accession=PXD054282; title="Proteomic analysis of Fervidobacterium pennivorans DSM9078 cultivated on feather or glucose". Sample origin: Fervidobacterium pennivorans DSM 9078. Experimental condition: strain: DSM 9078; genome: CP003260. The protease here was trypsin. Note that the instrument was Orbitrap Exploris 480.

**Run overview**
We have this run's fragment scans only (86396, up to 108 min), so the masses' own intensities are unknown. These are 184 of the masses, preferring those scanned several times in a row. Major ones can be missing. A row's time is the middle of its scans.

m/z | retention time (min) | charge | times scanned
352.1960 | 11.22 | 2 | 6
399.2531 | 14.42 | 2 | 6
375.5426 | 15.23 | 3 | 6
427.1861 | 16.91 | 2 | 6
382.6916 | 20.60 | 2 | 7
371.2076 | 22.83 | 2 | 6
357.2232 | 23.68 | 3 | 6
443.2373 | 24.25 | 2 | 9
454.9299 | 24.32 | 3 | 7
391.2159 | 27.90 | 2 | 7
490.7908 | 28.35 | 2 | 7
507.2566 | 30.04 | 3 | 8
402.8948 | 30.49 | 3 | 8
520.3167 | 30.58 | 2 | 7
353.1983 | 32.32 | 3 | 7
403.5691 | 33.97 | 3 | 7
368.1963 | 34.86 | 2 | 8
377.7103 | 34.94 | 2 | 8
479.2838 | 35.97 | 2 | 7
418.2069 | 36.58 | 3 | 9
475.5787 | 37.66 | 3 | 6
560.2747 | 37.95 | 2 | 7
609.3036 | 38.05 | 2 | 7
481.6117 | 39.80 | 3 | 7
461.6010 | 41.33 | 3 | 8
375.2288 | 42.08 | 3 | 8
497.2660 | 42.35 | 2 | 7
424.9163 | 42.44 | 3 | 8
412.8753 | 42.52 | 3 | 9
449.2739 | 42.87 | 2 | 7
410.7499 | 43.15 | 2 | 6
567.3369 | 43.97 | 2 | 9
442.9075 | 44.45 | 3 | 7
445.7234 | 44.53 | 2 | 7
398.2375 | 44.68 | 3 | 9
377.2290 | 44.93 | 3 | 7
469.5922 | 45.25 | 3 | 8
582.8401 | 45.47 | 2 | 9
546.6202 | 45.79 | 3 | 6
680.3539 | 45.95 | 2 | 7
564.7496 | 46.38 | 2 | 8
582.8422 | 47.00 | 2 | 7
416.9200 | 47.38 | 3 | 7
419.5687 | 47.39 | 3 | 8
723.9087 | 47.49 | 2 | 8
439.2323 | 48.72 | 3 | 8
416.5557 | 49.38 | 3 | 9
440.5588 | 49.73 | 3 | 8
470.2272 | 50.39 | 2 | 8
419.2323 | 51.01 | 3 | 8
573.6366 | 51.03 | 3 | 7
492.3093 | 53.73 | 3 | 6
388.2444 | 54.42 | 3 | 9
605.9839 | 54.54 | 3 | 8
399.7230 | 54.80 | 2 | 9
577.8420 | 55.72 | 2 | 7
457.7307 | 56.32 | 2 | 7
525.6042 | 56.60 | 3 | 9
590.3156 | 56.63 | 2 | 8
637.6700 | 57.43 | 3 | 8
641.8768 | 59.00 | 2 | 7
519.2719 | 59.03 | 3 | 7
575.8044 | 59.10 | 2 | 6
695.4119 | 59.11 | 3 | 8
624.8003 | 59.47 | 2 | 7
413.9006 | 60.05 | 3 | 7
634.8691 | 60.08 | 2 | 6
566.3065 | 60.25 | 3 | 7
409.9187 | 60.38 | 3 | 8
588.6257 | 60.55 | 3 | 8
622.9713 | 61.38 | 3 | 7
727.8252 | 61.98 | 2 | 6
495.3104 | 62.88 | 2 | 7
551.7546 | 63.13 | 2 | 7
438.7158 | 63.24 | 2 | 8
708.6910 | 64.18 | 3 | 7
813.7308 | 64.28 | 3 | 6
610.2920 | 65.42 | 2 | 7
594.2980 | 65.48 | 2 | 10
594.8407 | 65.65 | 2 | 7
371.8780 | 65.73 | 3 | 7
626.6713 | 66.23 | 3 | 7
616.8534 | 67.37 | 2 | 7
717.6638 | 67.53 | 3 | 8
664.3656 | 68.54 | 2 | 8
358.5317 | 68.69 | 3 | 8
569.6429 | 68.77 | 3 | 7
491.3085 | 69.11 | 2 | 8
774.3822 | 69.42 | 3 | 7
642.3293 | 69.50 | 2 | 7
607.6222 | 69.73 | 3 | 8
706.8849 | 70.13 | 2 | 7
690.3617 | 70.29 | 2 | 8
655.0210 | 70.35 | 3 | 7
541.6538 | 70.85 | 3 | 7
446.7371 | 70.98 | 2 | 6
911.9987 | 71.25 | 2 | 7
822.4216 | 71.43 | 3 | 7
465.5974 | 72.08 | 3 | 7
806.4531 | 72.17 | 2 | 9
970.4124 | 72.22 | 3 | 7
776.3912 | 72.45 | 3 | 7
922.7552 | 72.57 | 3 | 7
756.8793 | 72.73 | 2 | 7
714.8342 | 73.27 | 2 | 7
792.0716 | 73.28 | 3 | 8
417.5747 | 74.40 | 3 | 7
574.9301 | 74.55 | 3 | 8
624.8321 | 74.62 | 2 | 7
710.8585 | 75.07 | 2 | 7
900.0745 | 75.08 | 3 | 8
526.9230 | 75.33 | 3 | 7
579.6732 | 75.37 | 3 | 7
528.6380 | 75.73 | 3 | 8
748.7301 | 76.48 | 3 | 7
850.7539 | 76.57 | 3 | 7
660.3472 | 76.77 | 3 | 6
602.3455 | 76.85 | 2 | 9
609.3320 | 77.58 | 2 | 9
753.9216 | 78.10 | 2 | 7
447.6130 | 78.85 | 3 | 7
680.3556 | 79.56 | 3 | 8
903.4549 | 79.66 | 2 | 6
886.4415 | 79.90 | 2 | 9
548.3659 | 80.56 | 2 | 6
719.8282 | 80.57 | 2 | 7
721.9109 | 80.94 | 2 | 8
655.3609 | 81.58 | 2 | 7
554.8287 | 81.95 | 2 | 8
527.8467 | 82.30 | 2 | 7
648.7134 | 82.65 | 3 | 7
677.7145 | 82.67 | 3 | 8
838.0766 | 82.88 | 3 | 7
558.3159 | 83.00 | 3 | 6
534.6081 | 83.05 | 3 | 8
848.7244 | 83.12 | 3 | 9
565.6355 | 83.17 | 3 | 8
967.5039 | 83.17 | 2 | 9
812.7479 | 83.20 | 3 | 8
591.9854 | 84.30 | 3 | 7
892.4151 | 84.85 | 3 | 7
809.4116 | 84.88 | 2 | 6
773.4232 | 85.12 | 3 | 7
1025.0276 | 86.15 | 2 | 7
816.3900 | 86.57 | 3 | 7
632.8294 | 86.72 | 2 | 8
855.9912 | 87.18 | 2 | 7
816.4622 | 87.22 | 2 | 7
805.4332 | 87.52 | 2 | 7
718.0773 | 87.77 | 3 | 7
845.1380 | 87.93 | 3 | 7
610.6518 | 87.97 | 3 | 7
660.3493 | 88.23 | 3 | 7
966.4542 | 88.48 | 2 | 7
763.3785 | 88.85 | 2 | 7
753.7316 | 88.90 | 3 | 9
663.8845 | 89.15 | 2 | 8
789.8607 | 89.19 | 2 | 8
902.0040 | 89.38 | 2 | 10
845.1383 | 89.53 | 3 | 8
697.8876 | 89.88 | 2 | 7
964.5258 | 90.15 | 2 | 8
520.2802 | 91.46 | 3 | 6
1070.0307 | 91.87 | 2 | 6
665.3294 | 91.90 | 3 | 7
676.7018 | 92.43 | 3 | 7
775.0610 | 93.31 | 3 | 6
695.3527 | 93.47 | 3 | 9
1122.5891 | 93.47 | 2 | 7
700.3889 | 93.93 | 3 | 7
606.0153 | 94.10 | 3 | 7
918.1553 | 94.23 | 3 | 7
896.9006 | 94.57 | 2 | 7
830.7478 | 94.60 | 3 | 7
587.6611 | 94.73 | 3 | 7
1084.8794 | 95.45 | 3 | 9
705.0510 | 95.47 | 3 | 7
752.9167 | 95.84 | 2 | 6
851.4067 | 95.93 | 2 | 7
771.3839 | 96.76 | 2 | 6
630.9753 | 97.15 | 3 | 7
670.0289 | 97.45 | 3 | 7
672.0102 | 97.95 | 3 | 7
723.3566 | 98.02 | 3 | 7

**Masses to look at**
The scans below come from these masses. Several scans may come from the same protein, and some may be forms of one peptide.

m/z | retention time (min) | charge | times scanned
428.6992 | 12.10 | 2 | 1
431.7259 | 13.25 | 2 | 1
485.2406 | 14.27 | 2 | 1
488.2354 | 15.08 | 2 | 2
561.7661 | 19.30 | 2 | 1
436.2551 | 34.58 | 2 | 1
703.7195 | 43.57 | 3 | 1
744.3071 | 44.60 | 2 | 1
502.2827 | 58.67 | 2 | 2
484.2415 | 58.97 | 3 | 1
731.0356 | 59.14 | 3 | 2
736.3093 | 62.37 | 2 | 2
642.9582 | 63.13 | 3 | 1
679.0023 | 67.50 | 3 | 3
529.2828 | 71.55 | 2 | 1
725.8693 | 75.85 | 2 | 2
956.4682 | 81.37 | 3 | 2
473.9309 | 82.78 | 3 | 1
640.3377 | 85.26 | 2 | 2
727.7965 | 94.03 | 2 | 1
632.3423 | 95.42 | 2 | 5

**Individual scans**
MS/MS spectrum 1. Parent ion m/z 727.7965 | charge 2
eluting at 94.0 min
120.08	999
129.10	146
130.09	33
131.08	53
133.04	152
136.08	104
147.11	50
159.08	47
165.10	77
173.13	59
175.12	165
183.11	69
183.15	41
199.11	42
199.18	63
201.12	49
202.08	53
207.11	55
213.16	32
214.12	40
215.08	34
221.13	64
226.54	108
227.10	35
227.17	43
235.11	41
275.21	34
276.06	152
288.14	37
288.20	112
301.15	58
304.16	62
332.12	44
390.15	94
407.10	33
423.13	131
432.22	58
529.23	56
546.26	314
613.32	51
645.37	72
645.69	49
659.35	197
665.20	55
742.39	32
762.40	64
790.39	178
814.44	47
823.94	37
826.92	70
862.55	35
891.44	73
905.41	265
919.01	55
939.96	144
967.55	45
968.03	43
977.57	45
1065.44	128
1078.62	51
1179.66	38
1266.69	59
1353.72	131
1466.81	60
Assigned peaks:
immonium F: 120.08
immonium C(cam): 133.04
y1: 175.12
a2: 215.08
int(C[+57.0215]D): 276.06
y2: 304.16
b3: 390.15
int(C[+57.0215]DM): 407.10
int(FC[+57.0215]D): 423.13
y3: 432.22
y4: 546.26
y5: 659.35
b5: 665.20
y6: 790.39
y7: 905.41
y8: 1065.44
Peptide matches:
- C[+39.9949]VFC[+57.0215]DMINQER | 0.70

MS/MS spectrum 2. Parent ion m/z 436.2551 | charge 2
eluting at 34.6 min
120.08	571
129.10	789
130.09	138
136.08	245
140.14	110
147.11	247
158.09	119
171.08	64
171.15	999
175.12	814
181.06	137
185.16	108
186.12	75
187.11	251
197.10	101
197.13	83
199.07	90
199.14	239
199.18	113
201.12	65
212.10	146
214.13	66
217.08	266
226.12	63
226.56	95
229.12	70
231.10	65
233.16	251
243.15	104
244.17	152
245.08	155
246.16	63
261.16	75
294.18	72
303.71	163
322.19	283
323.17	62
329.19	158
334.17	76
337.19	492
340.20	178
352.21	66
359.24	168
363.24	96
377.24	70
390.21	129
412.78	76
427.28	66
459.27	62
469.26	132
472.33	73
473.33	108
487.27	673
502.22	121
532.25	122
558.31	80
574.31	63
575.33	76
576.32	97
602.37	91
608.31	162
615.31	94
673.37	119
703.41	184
Assigned peaks:
immonium F: 120.08
a2: 171.15
y2: 187.11
b2: 199.14
b5-NH3++: 261.16
y3: 334.17
y6++: 337.19
int(PNK): 340.20
int(NKF): 390.21
int(PNKF): 487.27
y6: 673.37
Peptide matches:
- VVPNKFPA | 0.40

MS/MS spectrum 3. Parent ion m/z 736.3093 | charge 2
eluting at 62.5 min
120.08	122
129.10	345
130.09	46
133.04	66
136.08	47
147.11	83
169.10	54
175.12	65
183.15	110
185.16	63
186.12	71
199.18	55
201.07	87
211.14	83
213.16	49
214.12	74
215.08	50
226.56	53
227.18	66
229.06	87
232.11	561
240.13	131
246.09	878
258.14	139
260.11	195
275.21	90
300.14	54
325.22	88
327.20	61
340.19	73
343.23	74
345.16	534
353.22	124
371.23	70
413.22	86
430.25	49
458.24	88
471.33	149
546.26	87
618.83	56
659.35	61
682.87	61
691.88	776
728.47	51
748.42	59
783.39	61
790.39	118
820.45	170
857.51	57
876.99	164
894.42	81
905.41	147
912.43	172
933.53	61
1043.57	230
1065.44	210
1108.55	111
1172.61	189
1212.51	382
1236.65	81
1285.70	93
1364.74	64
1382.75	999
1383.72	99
Assigned peaks:
immonium F: 120.08
a1: 133.04
y1: 175.12
a2: 232.11
b2: 260.11
y4: 546.26
y5: 659.35
y6: 790.39
y7: 905.41
y8: 1065.44
y9: 1212.51
Peptide matches:
- C[+57.0215]VFC[+57.0215]DMINQER | 0.99

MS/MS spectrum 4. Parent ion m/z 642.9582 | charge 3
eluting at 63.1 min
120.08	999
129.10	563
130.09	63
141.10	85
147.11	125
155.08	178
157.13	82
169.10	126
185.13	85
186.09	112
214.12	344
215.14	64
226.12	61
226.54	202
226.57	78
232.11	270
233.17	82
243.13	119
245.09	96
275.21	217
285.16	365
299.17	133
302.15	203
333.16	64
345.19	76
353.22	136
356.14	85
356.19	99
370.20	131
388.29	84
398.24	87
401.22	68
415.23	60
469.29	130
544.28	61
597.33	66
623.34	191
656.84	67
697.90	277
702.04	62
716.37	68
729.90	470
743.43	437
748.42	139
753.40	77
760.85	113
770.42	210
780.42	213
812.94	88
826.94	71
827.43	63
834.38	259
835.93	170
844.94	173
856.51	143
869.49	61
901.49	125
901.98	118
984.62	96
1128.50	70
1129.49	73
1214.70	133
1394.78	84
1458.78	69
Assigned peaks:
immonium F: 120.08
a2: 232.11
y12++: 760.85
y13++: 834.38
Peptide matches:
- C[+57.0215]VFC[+57.0215]DMINQERIEGR | 0.60

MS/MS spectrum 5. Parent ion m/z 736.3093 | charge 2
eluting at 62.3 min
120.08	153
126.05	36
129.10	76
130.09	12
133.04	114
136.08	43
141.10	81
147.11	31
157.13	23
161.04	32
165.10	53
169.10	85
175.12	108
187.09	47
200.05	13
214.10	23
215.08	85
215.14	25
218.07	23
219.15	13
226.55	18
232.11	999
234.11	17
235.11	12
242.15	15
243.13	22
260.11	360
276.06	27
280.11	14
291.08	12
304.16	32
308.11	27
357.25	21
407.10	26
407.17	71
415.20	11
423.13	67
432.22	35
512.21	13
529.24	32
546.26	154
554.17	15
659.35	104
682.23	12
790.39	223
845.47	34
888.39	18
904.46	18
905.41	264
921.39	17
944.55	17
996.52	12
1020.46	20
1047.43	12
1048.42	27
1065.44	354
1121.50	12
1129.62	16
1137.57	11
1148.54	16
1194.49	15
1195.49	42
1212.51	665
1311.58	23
The same precursor as scan 3 and at about the same time. Recurring here: scan 3's b2, y1, y4, y5, y6, y7, y8 and y9.
Assigned peaks:
immonium F: 120.08
a1: 133.04
y1: 175.12
a2: 232.11
b2: 260.11
int(C[+57.0215]D): 276.06
int(FC[+57.0215]-CO): 280.11
y2: 304.16
int(FC[+57.0215]): 308.11
int(C[+57.0215]DM): 407.10
b3: 407.17
y3-NH3: 415.20
int(FC[+57.0215]D): 423.13
y3: 432.22
y4-NH3: 529.24
y4: 546.26
int(FC[+57.0215]DM): 554.17
y5: 659.35
b5: 682.23
y6: 790.39
y7-NH3: 888.39
y7: 905.41
y8-H2O: 1047.43
y8-NH3: 1048.42
y8: 1065.44
y9-H2O: 1194.49
y9-NH3: 1195.49
y9: 1212.51
y10: 1311.58
Peptide matches:
- C[+57.0215]VFC[+57.0215]DMINQER | 0.99

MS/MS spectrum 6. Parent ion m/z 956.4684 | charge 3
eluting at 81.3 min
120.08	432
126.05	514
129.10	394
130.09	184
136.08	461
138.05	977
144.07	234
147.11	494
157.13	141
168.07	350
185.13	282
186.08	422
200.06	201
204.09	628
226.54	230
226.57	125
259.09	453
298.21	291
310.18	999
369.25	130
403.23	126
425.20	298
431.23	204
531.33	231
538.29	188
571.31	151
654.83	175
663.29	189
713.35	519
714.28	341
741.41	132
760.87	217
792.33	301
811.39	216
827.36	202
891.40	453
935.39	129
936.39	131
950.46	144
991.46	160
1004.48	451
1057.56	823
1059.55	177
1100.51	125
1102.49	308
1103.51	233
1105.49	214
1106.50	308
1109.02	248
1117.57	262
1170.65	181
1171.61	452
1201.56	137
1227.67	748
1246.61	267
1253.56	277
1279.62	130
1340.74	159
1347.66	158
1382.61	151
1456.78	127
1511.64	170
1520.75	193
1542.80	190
Assigned peaks:
immonium F: 120.08
y1-H2O: 129.10
y1-NH3: 130.09
immonium Y: 136.08
y1: 147.11
int(AL-CO): 157.13
int(AL): 185.13
int(ALL): 298.21
y2: 310.18
y3: 425.20
y4: 538.29
y11++: 654.83
b6: 663.29
y13++: 760.87
b7: 792.33
y14++: 811.39
b8: 891.40
parent-H2O+++: 950.46
b18-NH3++: 991.46
b9: 1004.48
y9: 1057.56
b20-NH3++: 1100.51
b20++: 1109.02
b10: 1117.57
y10: 1171.61
b11: 1246.61
b23++: 1279.62
b12: 1347.66
y13: 1520.75
Peptide matches:
- TGFGYHEVIIETPDHNSTFALLDYK | 0.99

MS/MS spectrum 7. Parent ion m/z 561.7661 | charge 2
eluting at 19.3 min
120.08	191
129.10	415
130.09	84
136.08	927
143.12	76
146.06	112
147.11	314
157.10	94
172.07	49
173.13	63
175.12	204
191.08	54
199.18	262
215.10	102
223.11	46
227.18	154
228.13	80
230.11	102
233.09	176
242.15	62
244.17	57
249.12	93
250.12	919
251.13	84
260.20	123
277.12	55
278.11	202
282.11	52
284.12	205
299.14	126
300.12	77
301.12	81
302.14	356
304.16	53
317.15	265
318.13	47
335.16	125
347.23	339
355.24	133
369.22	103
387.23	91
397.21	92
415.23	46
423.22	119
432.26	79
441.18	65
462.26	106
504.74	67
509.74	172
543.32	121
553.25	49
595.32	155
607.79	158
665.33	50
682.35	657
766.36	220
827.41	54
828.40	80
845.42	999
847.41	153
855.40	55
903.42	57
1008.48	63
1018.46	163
Assigned peaks:
immonium Y: 136.08
y1: 175.12
a2: 250.12
b2: 278.11
y2: 304.16
y3-NH3: 415.23
y6++: 423.22
y3: 432.26
b3: 441.18
y7++: 504.74
parent-NH3++: 553.25
y4: 595.32
y5-NH3: 665.33
y5: 682.35
y6-H2O: 827.41
y6-NH3: 828.40
y6: 845.42
y7: 1008.48
Peptide matches:
- NYYSYKER | 0.99

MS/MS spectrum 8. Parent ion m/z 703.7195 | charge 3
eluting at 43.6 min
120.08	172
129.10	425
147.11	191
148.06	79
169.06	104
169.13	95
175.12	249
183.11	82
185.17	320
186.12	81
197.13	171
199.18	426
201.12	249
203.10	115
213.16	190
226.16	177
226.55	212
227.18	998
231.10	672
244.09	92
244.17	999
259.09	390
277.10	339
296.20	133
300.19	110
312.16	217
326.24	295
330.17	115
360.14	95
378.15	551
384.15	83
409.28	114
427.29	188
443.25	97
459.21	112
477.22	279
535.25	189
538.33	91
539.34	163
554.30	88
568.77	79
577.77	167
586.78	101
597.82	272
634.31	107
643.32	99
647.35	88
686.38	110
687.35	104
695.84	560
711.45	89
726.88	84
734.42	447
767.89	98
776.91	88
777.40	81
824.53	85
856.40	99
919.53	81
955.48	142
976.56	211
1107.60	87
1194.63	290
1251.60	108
Assigned peaks:
y1-H2O: 129.10
y1: 147.11
b2-H2O: 169.06
y2-H2O: 226.16
b3: 244.09
y2: 244.17
b5-H2O: 384.15
b12-H2O++: 577.77
b12++: 586.78
b13-H2O++: 634.31
b13++: 643.32
y7: 711.45
b15-NH3++: 726.88
b16-H2O++: 776.91
b16-NH3++: 777.40
y8: 824.53
Peptide matches:
- EGGASLAHPHSQIIATPVVPK | 0.90

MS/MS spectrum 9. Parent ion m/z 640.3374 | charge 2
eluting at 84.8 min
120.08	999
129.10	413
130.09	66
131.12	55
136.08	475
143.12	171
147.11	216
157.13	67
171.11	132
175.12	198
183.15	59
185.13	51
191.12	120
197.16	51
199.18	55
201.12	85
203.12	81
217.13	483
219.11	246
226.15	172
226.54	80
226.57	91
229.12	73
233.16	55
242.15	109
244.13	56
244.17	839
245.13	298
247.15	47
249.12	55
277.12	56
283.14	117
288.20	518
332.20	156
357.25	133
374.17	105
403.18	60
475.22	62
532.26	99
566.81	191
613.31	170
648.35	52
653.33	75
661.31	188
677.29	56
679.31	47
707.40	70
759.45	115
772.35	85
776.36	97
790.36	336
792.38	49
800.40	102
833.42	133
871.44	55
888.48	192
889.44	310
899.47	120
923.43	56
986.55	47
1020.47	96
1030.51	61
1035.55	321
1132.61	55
Assigned peaks:
immonium F: 120.08
y1-H2O: 129.10
y1-NH3: 130.09
y1: 147.11
a2: 217.13
y2-H2O: 226.15
y2: 244.17
b2: 245.13
y3: 357.25
int(PFE): 374.17
int(PFET): 475.22
y9++: 566.81
int(PFETW[+15.9949]): 677.29
y6: 759.45
int(PFETW[+15.9949]V): 776.36
y7: 888.48
b7: 923.43
y8: 1035.55
y9: 1132.61
Peptide matches:
- FPFETW[+15.9949]VLPK | 0.70

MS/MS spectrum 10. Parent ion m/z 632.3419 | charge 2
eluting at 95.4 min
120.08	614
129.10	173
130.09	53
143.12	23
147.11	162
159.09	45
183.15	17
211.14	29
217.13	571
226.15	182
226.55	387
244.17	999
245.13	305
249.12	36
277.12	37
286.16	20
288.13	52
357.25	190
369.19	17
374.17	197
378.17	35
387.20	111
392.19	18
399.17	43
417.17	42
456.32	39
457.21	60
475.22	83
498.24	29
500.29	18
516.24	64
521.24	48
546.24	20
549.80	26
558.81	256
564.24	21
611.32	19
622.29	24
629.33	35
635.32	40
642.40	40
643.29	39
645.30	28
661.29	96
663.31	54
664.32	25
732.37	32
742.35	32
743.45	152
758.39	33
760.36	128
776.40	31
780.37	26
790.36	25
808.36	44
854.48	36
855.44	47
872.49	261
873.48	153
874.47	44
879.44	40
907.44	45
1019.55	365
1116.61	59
Assigned peaks:
immonium F: 120.08
y1-H2O: 129.10
y1-NH3: 130.09
y1: 147.11
immonium W: 159.09
int(LP-CO): 183.15
int(LP): 211.14
a2: 217.13
y2-H2O: 226.15
y2: 244.17
b2: 245.13
int(FE-CO): 249.12
int(FE): 277.12
int(WV): 286.16
int(TW): 288.13
y3: 357.25
int(TWV-H2O): 369.19
int(PFE): 374.17
int(FET): 378.17
int(TWV): 387.20
b3: 392.19
int(ETW-H2O): 399.17
int(ETW): 417.17
y4: 456.32
int(PFET): 475.22
int(TWVL): 500.29
int(ETWV): 516.24
b4: 521.24
y9-H2O++: 549.80
y9++: 558.81
int(FETW): 564.24
b5: 622.29
y5: 642.40
int(PFETW): 661.29
y6: 743.45
int(PFETWV): 760.36
a6: 780.37
b6-H2O: 790.36
b6: 808.36
y7-H2O: 854.48
y7: 872.49
a7: 879.44
b7: 907.44
y8: 1019.55
y9: 1116.61
Peptide matches:
- FPFETWVLPK | 0.99

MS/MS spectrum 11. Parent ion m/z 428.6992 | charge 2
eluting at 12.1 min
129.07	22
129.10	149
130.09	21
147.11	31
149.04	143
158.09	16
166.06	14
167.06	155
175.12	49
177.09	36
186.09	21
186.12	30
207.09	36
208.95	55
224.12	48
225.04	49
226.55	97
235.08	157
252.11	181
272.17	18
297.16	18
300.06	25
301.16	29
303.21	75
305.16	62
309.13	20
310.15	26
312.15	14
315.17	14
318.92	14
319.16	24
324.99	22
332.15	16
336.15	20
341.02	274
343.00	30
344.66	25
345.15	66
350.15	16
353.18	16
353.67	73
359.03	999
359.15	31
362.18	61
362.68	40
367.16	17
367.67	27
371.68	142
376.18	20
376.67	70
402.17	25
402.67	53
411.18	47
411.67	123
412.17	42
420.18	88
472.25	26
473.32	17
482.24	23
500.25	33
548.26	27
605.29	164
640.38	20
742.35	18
Assigned peaks:
y2: 177.09
int(GGA): 186.09
a2: 224.12
b2-NH3: 235.08
b2: 252.11
b3: 309.13
b6++: 312.15
b7-NH3++: 332.15
y8-H2O++: 362.68
b8-NH3++: 367.67
y8++: 371.68
b8++: 376.18
parent-NH3++: 420.18
y6: 548.26
y7: 605.29
y8: 742.35
Peptide matches:
- NHGKEGGAS | 0.99

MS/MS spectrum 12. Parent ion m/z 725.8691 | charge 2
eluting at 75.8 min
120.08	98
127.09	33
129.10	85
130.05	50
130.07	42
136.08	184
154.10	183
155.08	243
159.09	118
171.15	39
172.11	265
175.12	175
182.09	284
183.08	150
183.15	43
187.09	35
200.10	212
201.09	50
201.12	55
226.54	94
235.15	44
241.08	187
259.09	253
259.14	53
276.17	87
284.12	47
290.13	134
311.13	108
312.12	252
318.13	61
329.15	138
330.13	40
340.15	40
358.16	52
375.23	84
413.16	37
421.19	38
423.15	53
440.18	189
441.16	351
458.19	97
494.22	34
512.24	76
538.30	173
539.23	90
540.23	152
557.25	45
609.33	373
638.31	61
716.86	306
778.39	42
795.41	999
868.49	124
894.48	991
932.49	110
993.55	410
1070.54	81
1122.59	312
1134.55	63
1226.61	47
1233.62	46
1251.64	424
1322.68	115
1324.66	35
Assigned peaks:
immonium Y: 136.08
immonium W: 159.09
a2: 172.11
y1: 175.12
b2-H2O: 182.09
b2-NH3: 183.08
b2: 200.10
int(AE): 201.09
int(VT): 201.12
int(EE-H2O): 241.08
int(EE): 259.09
y2-NH3: 259.14
y2: 276.17
b3-H2O: 311.13
b3-NH3: 312.12
b3: 329.15
int(EEV-H2O): 340.15
int(EEV): 358.16
y3: 375.23
int(WAY): 421.19
b4-H2O: 440.18
b4-NH3: 441.16
b4: 458.19
y4: 538.30
b5-NH3: 540.23
b5: 557.25
y5: 609.33
b6-H2O: 638.31
parent-H2O++: 716.86
y6-NH3: 778.39
y6: 795.41
y7: 894.48
y8: 993.55
y9: 1122.59
y10-H2O: 1233.62
y10: 1251.64
y11: 1322.68
Peptide matches:
- QAEEVVWAYVTR | 0.99

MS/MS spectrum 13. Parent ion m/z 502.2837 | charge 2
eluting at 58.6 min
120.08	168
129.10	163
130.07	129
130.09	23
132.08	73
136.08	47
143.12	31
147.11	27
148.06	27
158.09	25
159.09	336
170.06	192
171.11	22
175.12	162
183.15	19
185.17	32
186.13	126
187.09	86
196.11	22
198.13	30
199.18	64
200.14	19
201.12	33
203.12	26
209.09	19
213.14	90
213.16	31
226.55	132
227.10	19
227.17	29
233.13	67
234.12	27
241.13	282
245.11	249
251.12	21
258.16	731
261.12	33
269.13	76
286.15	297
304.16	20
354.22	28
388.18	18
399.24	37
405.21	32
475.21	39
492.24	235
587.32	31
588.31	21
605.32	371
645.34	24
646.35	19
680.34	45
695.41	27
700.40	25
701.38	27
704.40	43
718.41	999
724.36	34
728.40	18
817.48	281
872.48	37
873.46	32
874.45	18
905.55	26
Assigned peaks:
y1-NH3: 158.09
immonium W: 159.09
y1: 175.12
int(VI-CO): 185.17
int(II-CO): 199.18
int(IS): 201.12
int(VI): 213.16
int(II): 227.17
a2: 258.16
b2: 286.15
y2: 304.16
y3-NH3: 388.18
b3: 399.24
y3: 405.21
y4-NH3: 475.21
y4: 492.24
y5-H2O: 587.32
y5: 605.32
b6: 700.40
y6-NH3: 701.38
y6: 718.41
y7: 817.48
Peptide matches:
- WVIISTER | 0.99

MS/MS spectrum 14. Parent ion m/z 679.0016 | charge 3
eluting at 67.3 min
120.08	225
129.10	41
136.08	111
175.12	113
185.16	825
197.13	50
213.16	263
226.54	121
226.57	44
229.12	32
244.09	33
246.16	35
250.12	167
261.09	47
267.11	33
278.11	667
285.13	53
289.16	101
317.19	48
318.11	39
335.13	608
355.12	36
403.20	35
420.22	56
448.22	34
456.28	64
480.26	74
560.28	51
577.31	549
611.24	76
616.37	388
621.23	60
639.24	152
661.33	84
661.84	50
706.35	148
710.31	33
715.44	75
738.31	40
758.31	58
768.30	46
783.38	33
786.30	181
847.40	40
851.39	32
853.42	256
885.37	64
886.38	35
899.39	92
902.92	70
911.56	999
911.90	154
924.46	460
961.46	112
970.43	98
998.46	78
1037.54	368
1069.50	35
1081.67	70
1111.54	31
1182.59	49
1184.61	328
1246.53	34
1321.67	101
Assigned peaks:
immonium F: 120.08
immonium Y: 136.08
y1: 175.12
a2: 185.16
b2: 213.16
int(VE): 229.12
int(EN): 244.09
y2: 246.16
int(EH): 267.11
int(HF): 285.13
y5++: 289.16
y3: 317.19
int(PYAA): 403.20
y4: 480.26
y5-NH3: 560.28
y5: 577.31
y11++: 661.33
y6: 706.35
y14++: 847.40
b7: 851.39
y7: 853.42
y15-H2O++: 902.92
y8: 924.46
y16++: 961.46
b8: 998.46
y9: 1037.54
b9: 1111.54
b10: 1182.59
y10: 1184.61
y11: 1321.67
Peptide matches:
- IVEENEHFIAFEPYAAR | 0.99
Another precursor seems to contribute: NYGIPVVPATSIK [z=2] - b2 278.11, b3 335.13, b4 448.22, y6 616.37, y7 715.44, y9 911.56, y11 1081.67

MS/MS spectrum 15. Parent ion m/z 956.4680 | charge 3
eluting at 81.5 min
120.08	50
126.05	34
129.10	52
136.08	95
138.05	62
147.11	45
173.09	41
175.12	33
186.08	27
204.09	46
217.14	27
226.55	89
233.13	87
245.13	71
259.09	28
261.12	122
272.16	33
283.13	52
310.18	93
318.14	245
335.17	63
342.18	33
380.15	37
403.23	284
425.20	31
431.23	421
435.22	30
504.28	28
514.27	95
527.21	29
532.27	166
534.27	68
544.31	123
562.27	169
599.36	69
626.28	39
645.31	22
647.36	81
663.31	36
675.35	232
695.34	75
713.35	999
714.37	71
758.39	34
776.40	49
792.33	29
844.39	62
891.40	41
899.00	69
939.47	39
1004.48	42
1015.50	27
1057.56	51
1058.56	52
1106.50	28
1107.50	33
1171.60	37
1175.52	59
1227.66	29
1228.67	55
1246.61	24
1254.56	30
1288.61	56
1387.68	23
The same precursor as scan 6 and at about the same time. The peaks in common include scan 6's b8, b9, b11, y1, y2, y3, y9 and y10.
Assigned peaks:
immonium F: 120.08
y1-H2O: 129.10
immonium Y: 136.08
y1: 147.11
y2: 310.18
y3: 425.20
b7: 792.33
b8: 891.40
b9: 1004.48
y9: 1057.56
y9 iso1: 1058.56
y10: 1171.60
b11: 1246.61
Peptide matches:
- TGFGYHEVIIETPDHNSTFALLDYK | 0.90

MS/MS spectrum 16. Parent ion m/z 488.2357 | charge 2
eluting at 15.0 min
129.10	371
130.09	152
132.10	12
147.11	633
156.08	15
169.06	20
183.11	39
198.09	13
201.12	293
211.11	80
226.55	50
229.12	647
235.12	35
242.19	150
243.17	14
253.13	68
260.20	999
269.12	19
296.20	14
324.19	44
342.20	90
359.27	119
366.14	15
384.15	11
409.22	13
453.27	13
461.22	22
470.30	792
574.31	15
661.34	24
Assigned peaks:
y1: 156.08
b2-H2O: 169.06
y2-H2O: 235.12
y2: 253.13
b5-H2O: 384.15
y4: 461.22
y5: 574.31
y6: 661.34
Peptide matches:
- EGGASLAHPH | 0.90

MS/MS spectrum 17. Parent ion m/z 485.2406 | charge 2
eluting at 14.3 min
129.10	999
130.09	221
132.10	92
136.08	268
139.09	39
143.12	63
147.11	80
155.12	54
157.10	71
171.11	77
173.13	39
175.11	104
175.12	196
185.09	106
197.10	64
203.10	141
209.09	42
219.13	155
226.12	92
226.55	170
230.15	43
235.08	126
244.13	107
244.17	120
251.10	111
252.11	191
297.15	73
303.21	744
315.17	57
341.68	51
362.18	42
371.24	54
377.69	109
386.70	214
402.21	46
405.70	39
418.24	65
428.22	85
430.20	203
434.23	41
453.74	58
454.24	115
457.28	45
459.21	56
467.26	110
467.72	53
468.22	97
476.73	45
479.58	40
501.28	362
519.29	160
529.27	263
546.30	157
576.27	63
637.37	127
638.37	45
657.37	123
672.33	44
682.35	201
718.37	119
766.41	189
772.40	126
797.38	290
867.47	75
Relative to scan 11, the neutral mass is about 113.08 Da heavier. Recurring here: scan 11's b2. Shifted by that mass, divided by the ion's charge: scan 11's y7 to 718.37 (y8 here), y8++ to 428.22 (y9++ here).
Assigned peaks:
y1: 132.10
y2: 219.13
b2-NH3: 235.08
b2: 252.11
y9++: 428.22
y8: 718.37
Peptide matches:
- NHGKEGGASL | 0.65

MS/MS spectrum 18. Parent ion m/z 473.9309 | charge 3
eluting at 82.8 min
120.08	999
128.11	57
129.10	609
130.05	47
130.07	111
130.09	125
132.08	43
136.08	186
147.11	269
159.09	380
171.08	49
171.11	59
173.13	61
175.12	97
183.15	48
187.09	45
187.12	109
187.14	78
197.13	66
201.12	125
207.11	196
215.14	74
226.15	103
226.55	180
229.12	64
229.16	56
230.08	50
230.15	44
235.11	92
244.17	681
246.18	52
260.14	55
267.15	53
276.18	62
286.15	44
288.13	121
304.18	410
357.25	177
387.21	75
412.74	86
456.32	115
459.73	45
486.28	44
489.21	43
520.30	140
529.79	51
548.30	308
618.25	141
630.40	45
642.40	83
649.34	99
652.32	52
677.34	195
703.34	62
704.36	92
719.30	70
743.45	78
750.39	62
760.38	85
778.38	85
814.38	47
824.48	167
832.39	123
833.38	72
Against scan 10, the neutral mass is about 156.10 Da heavier. Shared peaks include that scan's y1, y2, y3, y5 and y6. Moved by the same mass: that scan's b3 to 548.30 (b4 here), b4 to 677.34 (b5 here), b5 to 778.38 (b6 here).
Assigned peaks:
immonium F: 120.08
y1-H2O: 129.10
y1-NH3: 130.09
y1: 147.11
immonium W: 159.09
b3++: 201.12
y2-H2O: 226.15
y2: 244.17
int(TW-CO): 260.14
a2: 276.18
int(WV): 286.15
int(TW): 288.13
b2: 304.18
y3: 357.25
int(TWV): 387.21
a4: 520.30
b4: 548.30
y5: 642.40
a5: 649.34
b5: 677.34
y6: 743.45
a6: 750.39
b6-H2O: 760.38
b6: 778.38
Peptide matches:
- RFPFETWVLPK | 0.99

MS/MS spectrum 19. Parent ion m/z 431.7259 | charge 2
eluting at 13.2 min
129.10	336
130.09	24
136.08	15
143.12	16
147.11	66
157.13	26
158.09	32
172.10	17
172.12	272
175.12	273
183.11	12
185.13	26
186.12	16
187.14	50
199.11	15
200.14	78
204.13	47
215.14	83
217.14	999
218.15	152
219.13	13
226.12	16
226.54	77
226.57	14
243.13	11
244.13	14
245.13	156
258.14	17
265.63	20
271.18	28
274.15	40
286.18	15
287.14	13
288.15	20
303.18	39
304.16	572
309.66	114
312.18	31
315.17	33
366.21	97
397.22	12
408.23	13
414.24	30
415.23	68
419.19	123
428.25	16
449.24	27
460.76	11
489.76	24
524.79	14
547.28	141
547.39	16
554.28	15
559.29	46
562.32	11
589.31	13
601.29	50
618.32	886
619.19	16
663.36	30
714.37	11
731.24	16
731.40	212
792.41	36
Assigned peaks:
int(IA-CO): 157.13
y1-NH3: 158.09
y1: 175.12
int(IA): 185.13
int(AK): 200.14
a2: 217.14
int(KD): 244.13
b2: 245.13
y4-NH3++: 265.63
y4++: 274.15
y2-NH3: 287.14
y2: 304.16
y5++: 309.66
int(AKD): 315.17
y6++: 366.21
y3: 419.19
int(IAKD): 428.25
y4: 547.28
b5: 559.29
y5-NH3: 601.29
y5: 618.32
y6: 731.40
Peptide matches:
- MIAKDER | 0.99

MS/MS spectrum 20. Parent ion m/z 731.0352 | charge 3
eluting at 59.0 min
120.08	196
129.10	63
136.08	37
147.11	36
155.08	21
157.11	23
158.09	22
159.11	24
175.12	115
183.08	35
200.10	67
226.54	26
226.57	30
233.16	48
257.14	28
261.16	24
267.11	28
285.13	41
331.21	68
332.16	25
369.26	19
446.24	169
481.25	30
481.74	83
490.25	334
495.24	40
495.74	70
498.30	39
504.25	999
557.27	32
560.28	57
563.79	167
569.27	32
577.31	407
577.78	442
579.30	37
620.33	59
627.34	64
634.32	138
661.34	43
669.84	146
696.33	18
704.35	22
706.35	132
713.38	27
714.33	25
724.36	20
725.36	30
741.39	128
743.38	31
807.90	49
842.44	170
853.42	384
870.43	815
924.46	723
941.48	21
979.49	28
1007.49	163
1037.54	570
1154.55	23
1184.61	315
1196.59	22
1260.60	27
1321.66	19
Against scan 14, the neutral mass is about 156.10 Da heavier. The peaks in common include scan 14's y5, y6, y7, y8, y9, y10, y11 and y11++. Moved by the same mass: that scan's b2 to 369.26 (b3 here), b7 to 1007.49 (b8 here), b8 to 1154.55 (b9 here).
Assigned peaks:
immonium F: 120.08
immonium Y: 136.08
y1-H2O: 157.11
y1-NH3: 158.09
y1: 175.12
int(FI-CO): 233.16
int(HF-CO): 257.14
int(FI): 261.16
int(EH): 267.11
int(HF): 285.13
b3: 369.26
b8-H2O++: 495.24
b8-NH3++: 495.74
b4: 498.30
b8++: 504.25
y5-NH3: 560.28
b9-NH3++: 569.27
y5: 577.31
b9++: 577.78
b5: 627.34
b10++: 634.32
y11++: 661.34
b11++: 669.84
y6: 706.35
b6-NH3: 724.36
parent-NH3+++: 725.36
b6: 741.39
b12++: 743.38
b13++: 807.90
a7: 842.44
y7: 853.42
b7: 870.43
y8: 924.46
b8: 1007.49
y9: 1037.54
b9: 1154.55
y10: 1184.61
y11: 1321.66
Peptide matches:
- RIVEENEHFIAFEPYAAR | 0.99

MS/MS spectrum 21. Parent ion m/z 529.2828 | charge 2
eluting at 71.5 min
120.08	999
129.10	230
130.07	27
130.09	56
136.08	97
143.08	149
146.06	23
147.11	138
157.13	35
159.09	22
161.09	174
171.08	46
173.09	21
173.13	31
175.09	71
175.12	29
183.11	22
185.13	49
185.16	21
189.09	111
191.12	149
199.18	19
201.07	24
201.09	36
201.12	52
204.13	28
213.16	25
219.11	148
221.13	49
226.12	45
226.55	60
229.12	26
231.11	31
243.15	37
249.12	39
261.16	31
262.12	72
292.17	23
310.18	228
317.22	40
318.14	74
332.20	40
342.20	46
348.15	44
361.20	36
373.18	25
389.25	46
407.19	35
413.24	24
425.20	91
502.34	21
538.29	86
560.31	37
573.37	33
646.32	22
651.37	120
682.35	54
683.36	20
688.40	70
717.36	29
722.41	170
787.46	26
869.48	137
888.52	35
Compared with scan 15, this peptide measures about 1809.83 Da lighter. The peaks in common include scan 15's y1, y2 and y3.
Assigned peaks:
immonium F: 120.08
y1-H2O: 129.10
y1-NH3: 130.09
immonium Y: 136.08
y1: 147.11
int(AL-CO): 157.13
a2: 161.09
b2-H2O: 171.08
int(AL): 185.13
b2: 189.09
int(FA-CO): 191.12
int(LD-CO): 201.12
int(FA): 219.11
int(TF-CO): 221.13
int(LD): 229.12
int(TF-H2O): 231.11
int(TF): 249.12
y2-H2O: 292.17
y2: 310.18
b3-H2O: 318.14
int(FAL): 332.20
int(LLD): 342.20
b4: 407.19
int(ALLD): 413.24
y3: 425.20
y4: 538.29
y5: 651.37
y6: 722.41
y7: 869.48
Peptide matches:
- STFALLDYK | 0.99

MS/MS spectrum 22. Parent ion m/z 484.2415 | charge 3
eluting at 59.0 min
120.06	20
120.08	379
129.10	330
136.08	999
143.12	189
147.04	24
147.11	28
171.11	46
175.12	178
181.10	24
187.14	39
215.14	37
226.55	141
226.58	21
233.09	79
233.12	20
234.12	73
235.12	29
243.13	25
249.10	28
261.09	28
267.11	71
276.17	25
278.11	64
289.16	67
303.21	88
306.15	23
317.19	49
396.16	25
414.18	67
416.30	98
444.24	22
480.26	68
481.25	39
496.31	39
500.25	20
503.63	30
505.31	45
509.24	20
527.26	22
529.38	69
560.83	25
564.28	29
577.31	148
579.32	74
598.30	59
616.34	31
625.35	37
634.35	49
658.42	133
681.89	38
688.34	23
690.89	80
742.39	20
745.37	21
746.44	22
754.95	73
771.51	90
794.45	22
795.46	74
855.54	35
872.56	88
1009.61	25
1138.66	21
Relative to scan 14, the neutral mass is about 584.28 Da lighter. The peaks in common include that scan's y1, y3, y4, y5 and y5++. Shifted by that mass: scan 14's b7 to 267.11 (b2 here), b8 to 414.18 (b3 here), b9 to 527.26 (b4 here), b10 to 598.30 (b5 here).
Assigned peaks:
immonium F: 120.08
immonium Y: 136.08
y1: 175.12
b2-H2O: 249.10
b2: 267.11
y5++: 289.16
int(YAA): 306.15
y3: 317.19
b3: 414.18
y4: 480.26
b4: 527.26
y5: 577.31
b5: 598.30
y6-H2O: 688.34
b6: 745.37
Peptide matches:
- EHFIAFEPYAAR | 0.99

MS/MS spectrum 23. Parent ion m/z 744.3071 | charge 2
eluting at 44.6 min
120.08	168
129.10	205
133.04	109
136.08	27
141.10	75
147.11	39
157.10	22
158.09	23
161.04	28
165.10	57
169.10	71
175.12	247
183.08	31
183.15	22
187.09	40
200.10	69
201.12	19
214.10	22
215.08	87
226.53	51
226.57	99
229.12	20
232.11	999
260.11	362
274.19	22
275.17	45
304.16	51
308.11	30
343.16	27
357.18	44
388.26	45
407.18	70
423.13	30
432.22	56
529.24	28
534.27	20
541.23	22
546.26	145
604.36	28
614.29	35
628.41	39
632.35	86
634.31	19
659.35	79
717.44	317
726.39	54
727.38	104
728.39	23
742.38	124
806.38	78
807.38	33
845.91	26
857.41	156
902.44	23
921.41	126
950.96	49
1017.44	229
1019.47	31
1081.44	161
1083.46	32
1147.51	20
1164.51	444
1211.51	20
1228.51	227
Compared with scan 3, this peptide measures about 16.00 Da heavier. Recurring here: scan 3's b2, y1, y4 and y5. Shifted by that mass: that scan's y6 to 806.38, y7 to 921.41, y8 to 1081.44, y9 to 1228.51.
Assigned peaks:
immonium F: 120.08
a1: 133.04
y1-NH3: 158.09
y1: 175.12
a2: 232.11
b2: 260.11
y2: 304.16
int(FC[+57.0215]): 308.11
b3: 407.18
int(FC[+57.0215]D): 423.13
y3: 432.22
y4-NH3: 529.24
y8++: 541.23
y4: 546.26
y5: 659.35
y6-CH4SO: 742.38
y6: 806.38
y7-CH4SO: 857.41
y7: 921.41
y8-CH4SO: 1017.44
y8: 1081.44
y9-CH4SO: 1164.51
y9: 1228.51
Peptide matches:
- C[+57.0215]VFC[+57.0215]DM[+15.9949]INQER | 0.99

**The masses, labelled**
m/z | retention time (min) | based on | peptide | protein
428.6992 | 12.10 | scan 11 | NHGKEGGAS | Galactose-1-phosphate uridylyltransferase (H9UAQ8)
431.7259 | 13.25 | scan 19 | MIAKDER | Galactose-1-phosphate uridylyltransferase (H9UAQ8)
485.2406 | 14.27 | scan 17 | NHGKEGGASL (uncertain) | Galactose-1-phosphate uridylyltransferase (H9UAQ8), if the peptide is right
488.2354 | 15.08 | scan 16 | EGGASLAHPH | Galactose-1-phosphate uridylyltransferase (H9UAQ8)
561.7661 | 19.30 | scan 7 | NYYSYKER | Galactose-1-phosphate uridylyltransferase (H9UAQ8)
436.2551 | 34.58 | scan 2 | VVPNKFPA (only a guess) | Galactose-1-phosphate uridylyltransferase (H9UAQ8), if the peptide is right
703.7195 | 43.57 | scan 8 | EGGASLAHPHSQIIATPVVPK | Galactose-1-phosphate uridylyltransferase (H9UAQ8)
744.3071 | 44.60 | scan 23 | C[+57.0215]VFC[+57.0215]DM[+15.9949]INQER | Galactose-1-phosphate uridylyltransferase (H9UAQ8)
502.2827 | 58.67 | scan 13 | WVIISTER | Galactose-1-phosphate uridylyltransferase (H9UAQ8)
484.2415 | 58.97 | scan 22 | EHFIAFEPYAAR | Galactose-1-phosphate uridylyltransferase (H9UAQ8)
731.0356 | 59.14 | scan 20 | RIVEENEHFIAFEPYAAR | Galactose-1-phosphate uridylyltransferase (H9UAQ8)
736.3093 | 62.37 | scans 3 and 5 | C[+57.0215]VFC[+57.0215]DMINQER | Galactose-1-phosphate uridylyltransferase (H9UAQ8)
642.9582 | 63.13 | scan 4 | C[+57.0215]VFC[+57.0215]DMINQERIEGR (uncertain) | Galactose-1-phosphate uridylyltransferase (H9UAQ8), if the peptide is right
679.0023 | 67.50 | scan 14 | IVEENEHFIAFEPYAAR | Galactose-1-phosphate uridylyltransferase (H9UAQ8)
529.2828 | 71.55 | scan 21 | STFALLDYK | Galactose-1-phosphate uridylyltransferase (H9UAQ8)
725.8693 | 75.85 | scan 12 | QAEEVVWAYVTR | Galactose-1-phosphate uridylyltransferase (H9UAQ8)
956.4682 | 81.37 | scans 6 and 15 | TGFGYHEVIIETPDHNSTFALLDYK | Galactose-1-phosphate uridylyltransferase (H9UAQ8)
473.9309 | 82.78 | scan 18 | RFPFETWVLPK | Galactose-1-phosphate uridylyltransferase (H9UAQ8)
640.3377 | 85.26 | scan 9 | FPFETW[+15.9949]VLPK (uncertain) | Galactose-1-phosphate uridylyltransferase (H9UAQ8), if the peptide is right
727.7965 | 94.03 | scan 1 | C[+39.9949]VFC[+57.0215]DMINQER (uncertain) | Galactose-1-phosphate uridylyltransferase (H9UAQ8), if the peptide is right
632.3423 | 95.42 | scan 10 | FPFETWVLPK | Galactose-1-phosphate uridylyltransferase (H9UAQ8)

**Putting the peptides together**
- Scans 3, 5, 6, 7, 8, 10, 11, 12, 13, 14, 15, 16, 18, 19, 20, 21, 22 and 23: 15 peptides of Galactose-1-phosphate uridylyltransferase (Ferpe_0462, H9UAQ8). These scans cover residues 13-20, 98-134, 137-143, 152-176, 187-205 and 210-237 of its 341 residues. Scans 1, 2, 4, 9 and 17 may belong here too.